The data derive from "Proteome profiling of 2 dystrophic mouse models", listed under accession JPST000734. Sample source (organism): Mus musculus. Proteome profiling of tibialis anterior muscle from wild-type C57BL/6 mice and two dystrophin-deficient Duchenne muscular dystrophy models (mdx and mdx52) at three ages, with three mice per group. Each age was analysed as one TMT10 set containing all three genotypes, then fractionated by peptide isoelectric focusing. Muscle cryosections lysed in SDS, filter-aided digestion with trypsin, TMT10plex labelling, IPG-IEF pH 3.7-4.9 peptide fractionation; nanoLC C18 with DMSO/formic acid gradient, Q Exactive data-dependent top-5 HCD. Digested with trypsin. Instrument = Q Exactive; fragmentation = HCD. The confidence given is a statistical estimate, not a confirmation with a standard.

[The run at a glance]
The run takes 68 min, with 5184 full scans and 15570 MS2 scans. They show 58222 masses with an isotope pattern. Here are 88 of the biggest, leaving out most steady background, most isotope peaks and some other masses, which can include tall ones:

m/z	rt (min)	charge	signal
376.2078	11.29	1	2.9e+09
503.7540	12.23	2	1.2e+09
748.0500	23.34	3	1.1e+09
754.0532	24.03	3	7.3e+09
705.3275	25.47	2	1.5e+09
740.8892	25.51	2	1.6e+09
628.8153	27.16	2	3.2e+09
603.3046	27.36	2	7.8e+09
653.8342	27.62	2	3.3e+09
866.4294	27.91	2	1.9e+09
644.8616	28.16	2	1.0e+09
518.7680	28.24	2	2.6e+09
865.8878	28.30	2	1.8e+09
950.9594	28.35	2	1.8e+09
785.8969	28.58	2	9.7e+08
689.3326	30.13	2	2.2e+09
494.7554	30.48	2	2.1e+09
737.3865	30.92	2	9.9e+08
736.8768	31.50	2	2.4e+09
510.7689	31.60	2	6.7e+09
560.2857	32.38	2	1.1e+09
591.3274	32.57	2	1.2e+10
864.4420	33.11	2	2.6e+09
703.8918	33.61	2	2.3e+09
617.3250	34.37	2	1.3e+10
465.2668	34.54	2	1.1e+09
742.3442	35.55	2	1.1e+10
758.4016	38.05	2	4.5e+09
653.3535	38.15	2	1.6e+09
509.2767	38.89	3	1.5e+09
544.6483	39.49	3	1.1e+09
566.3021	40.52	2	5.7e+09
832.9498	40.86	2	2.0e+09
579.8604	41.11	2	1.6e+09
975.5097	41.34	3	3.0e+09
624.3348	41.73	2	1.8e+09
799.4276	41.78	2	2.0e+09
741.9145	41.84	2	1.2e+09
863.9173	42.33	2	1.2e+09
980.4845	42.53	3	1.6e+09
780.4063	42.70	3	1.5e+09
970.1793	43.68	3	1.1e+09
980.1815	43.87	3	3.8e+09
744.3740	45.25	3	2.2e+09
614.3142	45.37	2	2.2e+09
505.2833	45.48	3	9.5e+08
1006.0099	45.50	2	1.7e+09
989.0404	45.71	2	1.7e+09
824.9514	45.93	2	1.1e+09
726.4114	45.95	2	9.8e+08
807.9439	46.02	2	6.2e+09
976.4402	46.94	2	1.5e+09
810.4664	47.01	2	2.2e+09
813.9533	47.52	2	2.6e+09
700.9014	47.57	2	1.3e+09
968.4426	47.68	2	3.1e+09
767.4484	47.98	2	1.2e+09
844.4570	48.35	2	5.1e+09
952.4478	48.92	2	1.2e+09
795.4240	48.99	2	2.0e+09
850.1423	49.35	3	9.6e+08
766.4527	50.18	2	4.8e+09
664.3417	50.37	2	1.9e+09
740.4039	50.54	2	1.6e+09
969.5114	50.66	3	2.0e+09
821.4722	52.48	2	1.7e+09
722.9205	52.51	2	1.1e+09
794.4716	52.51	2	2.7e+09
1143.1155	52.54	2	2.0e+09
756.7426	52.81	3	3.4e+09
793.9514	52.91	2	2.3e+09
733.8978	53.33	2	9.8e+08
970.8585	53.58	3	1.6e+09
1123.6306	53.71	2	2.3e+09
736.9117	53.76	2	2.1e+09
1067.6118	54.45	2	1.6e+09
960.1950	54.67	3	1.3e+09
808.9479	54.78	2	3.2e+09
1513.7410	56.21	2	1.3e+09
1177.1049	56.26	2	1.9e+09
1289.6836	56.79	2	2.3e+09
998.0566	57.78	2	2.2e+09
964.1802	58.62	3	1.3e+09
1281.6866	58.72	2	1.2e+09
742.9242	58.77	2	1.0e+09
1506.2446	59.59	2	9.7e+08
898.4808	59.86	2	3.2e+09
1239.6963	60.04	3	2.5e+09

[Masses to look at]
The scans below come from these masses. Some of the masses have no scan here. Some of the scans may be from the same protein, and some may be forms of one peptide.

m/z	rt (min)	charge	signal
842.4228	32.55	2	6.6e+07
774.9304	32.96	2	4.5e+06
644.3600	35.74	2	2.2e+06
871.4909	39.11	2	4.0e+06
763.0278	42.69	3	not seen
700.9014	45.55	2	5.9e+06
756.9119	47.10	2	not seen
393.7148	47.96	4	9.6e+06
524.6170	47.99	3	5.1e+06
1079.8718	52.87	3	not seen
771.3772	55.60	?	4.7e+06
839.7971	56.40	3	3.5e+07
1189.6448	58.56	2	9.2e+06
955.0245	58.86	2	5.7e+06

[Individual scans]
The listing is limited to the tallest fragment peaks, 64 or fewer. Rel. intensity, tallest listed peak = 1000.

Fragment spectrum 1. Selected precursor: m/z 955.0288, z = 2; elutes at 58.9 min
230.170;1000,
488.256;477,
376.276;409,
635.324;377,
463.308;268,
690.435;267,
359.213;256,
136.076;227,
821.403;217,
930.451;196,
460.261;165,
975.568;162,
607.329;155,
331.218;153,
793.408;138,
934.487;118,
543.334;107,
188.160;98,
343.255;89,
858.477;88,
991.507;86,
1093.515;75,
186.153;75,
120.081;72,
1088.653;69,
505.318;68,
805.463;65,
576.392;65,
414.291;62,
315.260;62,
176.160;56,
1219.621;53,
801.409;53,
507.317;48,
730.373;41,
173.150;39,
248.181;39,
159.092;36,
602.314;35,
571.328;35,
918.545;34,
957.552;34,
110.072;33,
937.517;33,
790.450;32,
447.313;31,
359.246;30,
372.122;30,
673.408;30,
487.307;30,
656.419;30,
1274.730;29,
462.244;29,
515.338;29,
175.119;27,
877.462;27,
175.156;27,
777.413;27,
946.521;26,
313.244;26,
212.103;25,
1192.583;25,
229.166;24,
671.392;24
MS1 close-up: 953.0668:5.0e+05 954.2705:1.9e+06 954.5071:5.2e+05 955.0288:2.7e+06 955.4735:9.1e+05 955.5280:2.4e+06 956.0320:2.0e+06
Peptide matches:
1. (tmt)-EEFWLGLDNLSK(tmt) (99%)
Protein: Tenascin (Tnc, Q80YX1)
Annotation: 376.28 (y1), 463.31 (y2), 576.39 (y3), 690.44 (y4), 805.46 (y5), 918.55 (y6), 975.57 (y7), 1088.65 (y8), 1274.73 (y9), 359.21 (b1), 488.26 (b2), 635.32 (b3), 821.40 (b4), 934.49 (b5), 991.51 (b6), 1219.62 (b8), 359.25 (y1-NH3), 673.41 (y4-NH3), 957.55 (y7-H2O), 331.22 (a1), 460.26 (a2), 607.33 (a3), 793.41 (a4), 946.52 (precursor-NH3(2+)), 120.08 (imm F), 159.09 (imm W), 230.17 (tag ion)

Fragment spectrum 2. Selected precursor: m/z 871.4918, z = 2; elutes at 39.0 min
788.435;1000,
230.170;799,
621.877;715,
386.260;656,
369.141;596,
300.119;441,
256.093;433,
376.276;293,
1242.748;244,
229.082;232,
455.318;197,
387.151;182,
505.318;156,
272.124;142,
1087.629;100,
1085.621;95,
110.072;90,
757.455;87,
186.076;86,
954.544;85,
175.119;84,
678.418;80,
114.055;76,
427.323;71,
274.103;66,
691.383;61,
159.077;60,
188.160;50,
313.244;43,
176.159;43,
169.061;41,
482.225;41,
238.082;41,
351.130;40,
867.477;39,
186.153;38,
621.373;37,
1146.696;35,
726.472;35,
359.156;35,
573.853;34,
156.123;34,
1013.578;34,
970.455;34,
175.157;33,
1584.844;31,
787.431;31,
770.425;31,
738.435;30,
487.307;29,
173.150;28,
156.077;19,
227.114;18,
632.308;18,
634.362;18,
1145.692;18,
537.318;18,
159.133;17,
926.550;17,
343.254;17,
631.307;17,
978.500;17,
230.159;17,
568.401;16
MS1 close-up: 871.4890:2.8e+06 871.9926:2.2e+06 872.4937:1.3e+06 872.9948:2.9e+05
Peptide matches:
1. (ac)-ADASIPK(tmt)PGEEK(tmt) (99%)
Protein: Dual specificity protein phosphatase 13A (Dusp13a, Q6B8I0)
Annotation: 376.28 (y1), 505.32 (y2), 634.36 (y3), 691.38 (y4), 788.44 (y5), 1145.69 (y6), 1242.75 (y7), 621.88 (y7(2+)), 678.42 (y8(2+)), 757.46 (y10(2+)), 114.06 (b1), 229.08 (b2), 300.12 (b3), 387.15 (b4), 954.54 (b7), 487.31 (y2-H2O), 770.43 (y5-H2O), 369.14 (b4-H2O), 482.23 (b5-H2O), 272.12 (a3), 359.16 (a4), 926.55 (a7), 159.08 (internal AS), 256.09 (internal DAS-H2O), 274.10 (internal DAS), 427.32 (internal PK(tmt)-CO), 455.32 (internal PK(tmt)), 568.40 (internal IPK(tmt)), 738.44 (internal PK(tmt)PGE), 867.48 (internal PK(tmt)PGEE), 230.17 (tag ion)

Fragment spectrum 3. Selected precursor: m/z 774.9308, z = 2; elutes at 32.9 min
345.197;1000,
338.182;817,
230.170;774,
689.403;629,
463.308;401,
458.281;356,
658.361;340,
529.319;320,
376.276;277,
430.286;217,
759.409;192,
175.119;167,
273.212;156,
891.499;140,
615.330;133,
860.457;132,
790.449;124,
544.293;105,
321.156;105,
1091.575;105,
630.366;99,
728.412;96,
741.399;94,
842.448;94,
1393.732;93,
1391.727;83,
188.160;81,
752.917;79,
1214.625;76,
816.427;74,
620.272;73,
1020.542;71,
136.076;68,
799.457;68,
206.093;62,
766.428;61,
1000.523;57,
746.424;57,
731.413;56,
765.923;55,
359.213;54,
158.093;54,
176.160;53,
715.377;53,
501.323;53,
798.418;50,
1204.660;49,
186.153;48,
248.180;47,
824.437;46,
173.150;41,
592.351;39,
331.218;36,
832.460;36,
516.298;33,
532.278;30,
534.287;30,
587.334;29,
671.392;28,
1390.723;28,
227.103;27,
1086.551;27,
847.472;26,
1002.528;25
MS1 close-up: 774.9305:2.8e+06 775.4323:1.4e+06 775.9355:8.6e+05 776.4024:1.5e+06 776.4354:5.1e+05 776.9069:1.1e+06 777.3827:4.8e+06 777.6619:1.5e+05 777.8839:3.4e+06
Peptide matches:
1. (tmt)-DIAETTPESK(tmt) (99%)
Protein: Cardiac-enriched FHL2-interacting protein (CEFIP, D3Z1D3)
Annotation: 376.28 (y1), 463.31 (y2), 592.35 (y3), 689.40 (y4), 790.45 (y5), 891.50 (y6), 1020.54 (y7), 1091.58 (y8), 1204.66 (y9), 345.20 (b1), 458.28 (b2), 529.32 (b3), 658.36 (b4), 759.41 (b5), 860.46 (b6), 1086.55 (b8), 671.39 (y4-H2O), 1002.53 (y7-H2O), 741.40 (b5-H2O), 842.45 (b6-H2O), 430.29 (a2), 501.32 (a3), 630.37 (a4), 731.41 (a5), 832.46 (a6), 765.92 (precursor-H2O(2+)), 227.10 (internal PE), 230.17 (tag ion), 766.43 (precursor-H2O(2+)+i)

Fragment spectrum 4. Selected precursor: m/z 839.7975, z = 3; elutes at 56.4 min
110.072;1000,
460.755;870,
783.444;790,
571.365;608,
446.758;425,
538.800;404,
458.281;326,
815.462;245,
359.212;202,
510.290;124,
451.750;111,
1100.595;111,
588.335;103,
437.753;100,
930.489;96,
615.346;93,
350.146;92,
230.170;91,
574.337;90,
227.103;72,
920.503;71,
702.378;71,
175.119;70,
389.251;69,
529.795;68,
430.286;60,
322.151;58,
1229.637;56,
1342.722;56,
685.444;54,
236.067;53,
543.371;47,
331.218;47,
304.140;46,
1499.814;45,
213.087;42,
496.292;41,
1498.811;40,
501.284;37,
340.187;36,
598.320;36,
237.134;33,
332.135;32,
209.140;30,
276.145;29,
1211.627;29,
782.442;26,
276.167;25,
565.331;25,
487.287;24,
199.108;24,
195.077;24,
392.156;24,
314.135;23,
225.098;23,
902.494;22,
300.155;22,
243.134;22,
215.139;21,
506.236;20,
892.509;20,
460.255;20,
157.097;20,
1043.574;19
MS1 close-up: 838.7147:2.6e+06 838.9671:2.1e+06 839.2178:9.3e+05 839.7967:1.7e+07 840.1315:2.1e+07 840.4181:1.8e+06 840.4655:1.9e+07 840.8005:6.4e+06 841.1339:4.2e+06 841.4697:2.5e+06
Peptide matches:
1. (tmt)-EVLPDHVGVLEGIDLSPEITR (99%)
Protein: EPM2A-interacting protein 1 (Epm2aip1, Q8VEH5)
Annotation: 175.12 (y1), 276.17 (y2), 389.25 (y3), 615.35 (y5), 702.38 (y6), 815.46 (y7), 930.49 (y8), 1043.57 (y9), 1100.60 (y10), 1229.64 (y11), 1342.72 (y12), 1498.81 (y14), 359.21 (b1), 458.28 (b2), 571.37 (b3), 783.44 (b5), 920.50 (b6), 460.76 (b6(2+)), 510.29 (b7(2+)), 538.80 (b8(2+)), 588.34 (b9(2+)), 598.32 (y5-NH3), 1211.63 (y11-H2O), 902.49 (b6-H2O), 451.75 (b6-H2O(2+)), 501.28 (b7-H2O(2+)), 529.80 (b8-H2O(2+)), 331.22 (a1), 430.29 (a2), 543.37 (a3), 892.51 (a6), 157.10 (internal VG), 199.11 (internal PE-CO), 209.14 (internal HV-CO), 213.09 (internal PD), 215.14 (internal IT), 227.10 (internal PE), 237.13 (internal HV), 243.13 (internal LE), 300.16 (internal LEG), 314.14 (internal SPE), 340.19 (internal PEI), 350.15 (internal PDH), 506.24 (internal PDHVG), 110.07 (imm H), 230.17 (tag ion), 1499.81 (y14+i)

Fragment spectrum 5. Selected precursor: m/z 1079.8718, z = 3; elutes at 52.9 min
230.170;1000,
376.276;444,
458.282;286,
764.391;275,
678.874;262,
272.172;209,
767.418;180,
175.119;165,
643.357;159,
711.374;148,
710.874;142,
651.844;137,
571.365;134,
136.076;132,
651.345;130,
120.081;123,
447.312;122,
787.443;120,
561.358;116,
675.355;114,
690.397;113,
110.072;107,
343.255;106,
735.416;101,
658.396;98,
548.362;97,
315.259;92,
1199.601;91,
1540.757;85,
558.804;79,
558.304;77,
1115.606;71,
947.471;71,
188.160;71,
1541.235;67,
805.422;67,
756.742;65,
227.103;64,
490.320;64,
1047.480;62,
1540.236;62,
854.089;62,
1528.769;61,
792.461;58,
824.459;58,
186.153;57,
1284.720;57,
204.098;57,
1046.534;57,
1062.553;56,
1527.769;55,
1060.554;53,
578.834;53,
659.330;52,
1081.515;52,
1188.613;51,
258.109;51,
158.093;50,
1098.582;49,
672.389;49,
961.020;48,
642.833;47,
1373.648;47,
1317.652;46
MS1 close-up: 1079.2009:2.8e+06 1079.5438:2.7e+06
Peptide matches:
1. (tmt)-K(succ)LSEC(cam)LQEVYEPEWPGRDEANK(tmt) isolated at M+2 (90%)
Protein: Myc box-dependent-interacting protein 1 (Bin1, O08539)
Annotation: 376.28 (y1), 490.32 (y2), 561.36 (y3), 690.40 (y4), 805.42 (y5), 1115.61 (y8), 558.30 (y8(2+)), 651.35 (y9(2+)), 1527.77 (y11), 764.39 (y11(2+)), 458.28 (b1), 571.37 (b2), 658.40 (b3), 787.44 (b4), 947.47 (b5), 1060.55 (b6), 1188.61 (b7), 1317.65 (b8), 659.33 (b8(2+)), 1373.65 (b20(2+)), 672.39 (y4-H2O), 1098.58 (y8-NH3), 642.83 (y9-NH3(2+)), 136.08 (imm Y), 230.17 (tag ion), 558.80 (y8(2+)+i), 651.84 (y9(2+)+i), 1528.77 (y11+i)

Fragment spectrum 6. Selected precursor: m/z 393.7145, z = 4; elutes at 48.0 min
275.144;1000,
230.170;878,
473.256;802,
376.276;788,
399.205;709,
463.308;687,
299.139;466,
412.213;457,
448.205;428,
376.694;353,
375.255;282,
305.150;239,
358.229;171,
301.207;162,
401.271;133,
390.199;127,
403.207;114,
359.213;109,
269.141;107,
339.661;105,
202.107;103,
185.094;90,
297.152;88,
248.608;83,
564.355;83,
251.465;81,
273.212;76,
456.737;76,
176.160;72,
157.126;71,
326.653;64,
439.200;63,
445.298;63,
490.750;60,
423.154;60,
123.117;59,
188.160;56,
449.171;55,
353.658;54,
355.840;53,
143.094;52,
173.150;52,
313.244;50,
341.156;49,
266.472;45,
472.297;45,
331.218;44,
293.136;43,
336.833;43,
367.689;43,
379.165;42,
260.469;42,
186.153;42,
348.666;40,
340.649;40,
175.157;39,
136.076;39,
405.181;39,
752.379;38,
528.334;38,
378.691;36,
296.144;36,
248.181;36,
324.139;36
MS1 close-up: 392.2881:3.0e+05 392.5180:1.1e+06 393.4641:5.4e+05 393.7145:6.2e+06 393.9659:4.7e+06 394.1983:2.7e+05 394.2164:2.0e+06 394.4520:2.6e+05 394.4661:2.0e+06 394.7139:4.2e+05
Peptide matches:
1. (tmt)-AGDLGVDLTSK(tmt) and a calcium ion in place of two protons (+37.947 Da), position not fixed by the fragments (90%)
Protein: Electron transfer flavoprotein subunit beta (Etfb, Q9DCW4)
Annotation: 376.28 (y1), 463.31 (y2), 564.36 (y3), 301.21 (b1), 358.23 (b2), 445.30 (y2-H2O), 273.21 (a1), 230.17 (tag ion)

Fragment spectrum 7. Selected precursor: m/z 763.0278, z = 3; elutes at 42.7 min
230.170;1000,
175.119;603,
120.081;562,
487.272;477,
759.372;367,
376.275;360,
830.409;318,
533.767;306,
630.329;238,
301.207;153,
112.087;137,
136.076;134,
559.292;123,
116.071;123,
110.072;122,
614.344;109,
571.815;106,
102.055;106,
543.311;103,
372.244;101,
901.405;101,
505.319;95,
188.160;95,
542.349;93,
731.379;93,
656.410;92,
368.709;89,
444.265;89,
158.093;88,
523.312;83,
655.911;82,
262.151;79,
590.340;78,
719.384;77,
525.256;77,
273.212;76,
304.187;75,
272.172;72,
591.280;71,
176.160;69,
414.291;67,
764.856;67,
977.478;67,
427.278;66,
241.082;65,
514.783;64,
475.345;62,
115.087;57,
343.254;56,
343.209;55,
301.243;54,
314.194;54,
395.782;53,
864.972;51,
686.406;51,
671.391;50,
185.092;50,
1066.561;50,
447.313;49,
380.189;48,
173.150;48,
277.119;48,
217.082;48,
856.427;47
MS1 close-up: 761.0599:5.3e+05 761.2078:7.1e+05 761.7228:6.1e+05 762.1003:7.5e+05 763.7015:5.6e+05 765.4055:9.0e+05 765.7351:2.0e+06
Peptide matches:
1. (tmt)-AADE(me)EAFEDNSEEYIRR (90%)
Protein: Exportin-2 (Cse1l, Q9ERK4)
Annotation: 175.12 (y1), 304.19 (y4(2+)), 368.71 (y5(2+)), 533.77 (y8(2+)), 591.28 (y9(2+)), 764.86 (y12(2+)), 301.21 (b1), 372.24 (b2), 487.27 (b3), 630.33 (b4), 759.37 (b5), 830.41 (b6), 977.48 (b7), 158.09 (y1-NH3), 314.19 (y2-NH3), 427.28 (y3-NH3), 590.34 (y4-NH3), 719.38 (y5-NH3), 525.26 (y8-NH3(2+)), 273.21 (a1), 731.38 (a5), 217.08 (internal SE), 277.12 (internal FE), 102.06 (imm E), 112.09 (imm R-NH3), 120.08 (imm F), 136.08 (imm Y), 230.17 (tag ion)

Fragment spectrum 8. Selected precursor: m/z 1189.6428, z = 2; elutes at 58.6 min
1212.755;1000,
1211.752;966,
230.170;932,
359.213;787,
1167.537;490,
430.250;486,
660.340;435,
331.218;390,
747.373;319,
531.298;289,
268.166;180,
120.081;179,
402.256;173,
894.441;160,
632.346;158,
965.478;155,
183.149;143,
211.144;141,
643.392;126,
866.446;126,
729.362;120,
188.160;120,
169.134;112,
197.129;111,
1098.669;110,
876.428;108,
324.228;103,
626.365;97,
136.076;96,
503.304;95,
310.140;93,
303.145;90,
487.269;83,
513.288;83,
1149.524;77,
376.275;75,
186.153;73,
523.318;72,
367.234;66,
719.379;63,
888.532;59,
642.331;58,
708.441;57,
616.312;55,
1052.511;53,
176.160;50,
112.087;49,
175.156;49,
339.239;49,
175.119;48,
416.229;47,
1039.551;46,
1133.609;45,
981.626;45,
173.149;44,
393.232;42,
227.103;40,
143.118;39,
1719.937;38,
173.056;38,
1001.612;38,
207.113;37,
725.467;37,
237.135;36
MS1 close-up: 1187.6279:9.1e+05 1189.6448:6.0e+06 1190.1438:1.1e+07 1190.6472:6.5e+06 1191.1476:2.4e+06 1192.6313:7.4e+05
Peptide matches:
1. (tmt)-EATESFASDPILYRPVAVAL (99%)
Protein: Pyruvate kinase PKM (Pkm, P52480)
Annotation: 725.47 (y7), 888.53 (y8), 1001.61 (y9), 1211.75 (y11), 359.21 (b1), 430.25 (b2), 531.30 (b3), 660.34 (b4), 747.37 (b5), 894.44 (b6), 965.48 (b7), 1052.51 (b8), 1167.54 (b9), 708.44 (y7-NH3), 513.29 (b3-H2O), 642.33 (b4-H2O), 729.36 (b5-H2O), 876.43 (b6-H2O), 1149.52 (b9-H2O), 331.22 (a1), 402.26 (a2), 503.30 (a3), 632.35 (a4), 719.38 (a5), 866.45 (a6), 169.13 (internal PV-CO), 183.15 (internal PI-CO), 197.13 (internal PV), 211.14 (internal PI), 268.17 (internal PVA), 324.23 (internal PIL), 367.23 (internal PVAV), 643.39 (internal PILYR), 112.09 (imm R-NH3), 120.08 (imm F), 136.08 (imm Y), 230.17 (tag ion), 1212.76 (y11+i)

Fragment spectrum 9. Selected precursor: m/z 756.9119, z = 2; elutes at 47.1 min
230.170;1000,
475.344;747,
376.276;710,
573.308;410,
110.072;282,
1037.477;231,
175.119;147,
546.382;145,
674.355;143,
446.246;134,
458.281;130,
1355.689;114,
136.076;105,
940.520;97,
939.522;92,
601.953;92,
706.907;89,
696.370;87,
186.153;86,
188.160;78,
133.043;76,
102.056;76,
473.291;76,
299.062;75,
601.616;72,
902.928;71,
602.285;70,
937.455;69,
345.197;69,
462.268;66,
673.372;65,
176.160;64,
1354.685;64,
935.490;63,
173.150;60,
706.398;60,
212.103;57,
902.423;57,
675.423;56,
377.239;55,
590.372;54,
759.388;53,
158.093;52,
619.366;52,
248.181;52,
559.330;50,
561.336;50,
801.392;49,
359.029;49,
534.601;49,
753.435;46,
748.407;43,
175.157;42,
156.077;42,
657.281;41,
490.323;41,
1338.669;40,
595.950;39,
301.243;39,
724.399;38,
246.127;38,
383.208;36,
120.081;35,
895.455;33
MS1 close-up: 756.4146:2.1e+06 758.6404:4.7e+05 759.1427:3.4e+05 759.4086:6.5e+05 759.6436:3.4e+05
Peptide matches:
1. (tmt)-K(succ)DWYDVK(tmt) isolated at M+1 (90%)
Protein: Small ribosomal subunit protein eS1 (Rps3a, P97351)
Annotation: 376.28 (y1), 475.34 (y2), 590.37 (y3), 753.44 (y4), 939.52 (y5), 458.28 (b1), 573.31 (b2), 759.39 (b3), 1037.48 (b5), 136.08 (imm Y), 230.17 (tag ion), 940.52 (y5+i)

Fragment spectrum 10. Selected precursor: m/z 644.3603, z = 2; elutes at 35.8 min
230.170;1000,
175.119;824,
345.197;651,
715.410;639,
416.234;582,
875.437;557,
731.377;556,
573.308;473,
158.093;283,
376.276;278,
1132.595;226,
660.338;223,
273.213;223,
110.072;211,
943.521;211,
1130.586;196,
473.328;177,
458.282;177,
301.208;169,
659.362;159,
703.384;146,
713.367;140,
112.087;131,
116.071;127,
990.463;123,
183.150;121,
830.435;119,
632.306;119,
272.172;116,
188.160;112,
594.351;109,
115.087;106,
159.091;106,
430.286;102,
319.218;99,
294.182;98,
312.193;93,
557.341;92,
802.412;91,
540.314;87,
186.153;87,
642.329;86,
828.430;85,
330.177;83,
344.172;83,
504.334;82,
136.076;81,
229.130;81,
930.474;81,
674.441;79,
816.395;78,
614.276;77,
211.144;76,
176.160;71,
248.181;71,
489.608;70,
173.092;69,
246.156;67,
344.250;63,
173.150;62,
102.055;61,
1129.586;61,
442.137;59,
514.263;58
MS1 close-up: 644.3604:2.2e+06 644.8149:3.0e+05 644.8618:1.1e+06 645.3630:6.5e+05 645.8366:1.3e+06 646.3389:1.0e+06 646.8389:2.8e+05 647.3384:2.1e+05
Peptide matches:
1. (tmt)-DIDSAPITAR (99%)
Protein: Pyruvate kinase PKM (Pkm, P52480)
Annotation: 175.12 (y1), 246.16 (y2), 557.34 (y5), 715.41 (y7), 830.44 (y8), 943.52 (y9), 345.20 (b1), 458.28 (b2), 573.31 (b3), 660.34 (b4), 731.38 (b5), 828.43 (b6), 158.09 (y1-NH3), 229.13 (y2-NH3), 330.18 (y3-NH3), 540.31 (y5-NH3), 642.33 (b4-H2O), 713.37 (b5-H2O), 430.29 (a2), 703.38 (a5), 173.09 (internal TA), 183.15 (internal PI-CO), 211.14 (internal PI), 294.18 (internal PIT-H2O), 312.19 (internal PIT), 112.09 (imm R-NH3), 230.17 (tag ion)

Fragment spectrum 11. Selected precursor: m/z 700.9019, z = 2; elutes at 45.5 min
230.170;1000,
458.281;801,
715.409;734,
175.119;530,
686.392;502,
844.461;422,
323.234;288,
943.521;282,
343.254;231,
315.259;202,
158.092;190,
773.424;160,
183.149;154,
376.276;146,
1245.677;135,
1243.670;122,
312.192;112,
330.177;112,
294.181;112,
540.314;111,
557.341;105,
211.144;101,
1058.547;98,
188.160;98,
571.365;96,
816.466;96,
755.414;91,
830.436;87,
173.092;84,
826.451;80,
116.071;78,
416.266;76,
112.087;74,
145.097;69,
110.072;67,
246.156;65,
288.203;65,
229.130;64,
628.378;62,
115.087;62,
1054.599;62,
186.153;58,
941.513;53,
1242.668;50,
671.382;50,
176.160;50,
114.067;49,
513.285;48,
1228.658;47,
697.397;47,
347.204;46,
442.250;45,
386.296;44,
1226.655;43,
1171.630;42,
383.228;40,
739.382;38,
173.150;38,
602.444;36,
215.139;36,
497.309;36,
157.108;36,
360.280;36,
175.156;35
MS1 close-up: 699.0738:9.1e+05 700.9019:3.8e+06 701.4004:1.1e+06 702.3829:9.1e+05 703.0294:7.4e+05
Against scan 10, the neutral mass is about 113.08 Da heavier. Shared peaks include that scan's y1, y2, y5, y7, y8 and y9. Moved by the same mass: scan 10's b1 to 458.28 (b2 here), b2 to 571.37 (b3 here), b3 to 686.39 (b4 here), b4 to 773.42 (b5 here), b5 to 844.46 (b6 here).
Peptide matches:
1. (tmt)-LDIDSAPITAR (99%)
Protein: Pyruvate kinase PKM (Pkm, P52480)
Annotation: 175.12 (y1), 246.16 (y2), 347.20 (y3), 557.34 (y5), 628.38 (y6), 715.41 (y7), 830.44 (y8), 943.52 (y9), 1058.55 (y10), 343.25 (b1), 458.28 (b2), 571.37 (b3), 686.39 (b4), 773.42 (b5), 844.46 (b6), 941.51 (b7), 1054.60 (b8), 157.11 (y1-H2O), 158.09 (y1-NH3), 229.13 (y2-NH3), 330.18 (y3-NH3), 540.31 (y5-NH3), 697.40 (y7-H2O), 755.41 (b5-H2O), 826.45 (b6-H2O), 315.26 (a1), 816.47 (a6), 145.10 (internal TA-CO), 173.09 (internal TA), 183.15 (internal PI-CO), 211.14 (internal PI), 215.14 (internal IT), 294.18 (internal PIT-H2O), 312.19 (internal PIT), 383.23 (internal APIT), 112.09 (imm R-NH3), 230.17 (tag ion)

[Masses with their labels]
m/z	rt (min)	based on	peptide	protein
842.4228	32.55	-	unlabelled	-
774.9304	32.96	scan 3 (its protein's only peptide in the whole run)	(tmt)-DIAETTPESK(tmt)	CEFIP (rests on one peptide)
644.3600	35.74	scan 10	(tmt)-DIDSAPITAR	Pkm
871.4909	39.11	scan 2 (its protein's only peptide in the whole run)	(ac)-ADASIPK(tmt)PGEEK(tmt)	Dusp13a (rests on one peptide)
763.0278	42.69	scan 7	(tmt)-AADE(me)EAFEDNSEEYIRR	Cse1l
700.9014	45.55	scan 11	(tmt)-LDIDSAPITAR	Pkm
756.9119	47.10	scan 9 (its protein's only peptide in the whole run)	(tmt)-K(succ)DWYDVK(tmt) isolated at M+1	Rps3a (rests on one peptide)
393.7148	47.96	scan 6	(tmt)-AGDLGVDLTSK(tmt) plus a calcium ion in place of two protons (+37.947 Da), site not determined	Etfb
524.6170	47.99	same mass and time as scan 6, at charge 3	(tmt)-AGDLGVDLTSK(tmt) with a calcium ion in place of two protons (+37.947 Da); the site is not settled	Etfb
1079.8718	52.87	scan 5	(tmt)-K(succ)LSEC(cam)LQEVYEPEWPGRDEANK(tmt) isolated at M+2	Bin1
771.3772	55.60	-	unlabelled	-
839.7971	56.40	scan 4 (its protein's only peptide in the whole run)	(tmt)-EVLPDHVGVLEGIDLSPEITR	Epm2aip1 (rests on one peptide)
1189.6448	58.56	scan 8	(tmt)-EATESFASDPILYRPVAVAL	Pkm
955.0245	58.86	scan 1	(tmt)-EEFWLGLDNLSK(tmt)	Tnc

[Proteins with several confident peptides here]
- Scans 8, 10 and 11: 3 peptides of Pyruvate kinase PKM (Pkm, P52480). These scans cover residues 33-43 and 93-112 of its 531 residues.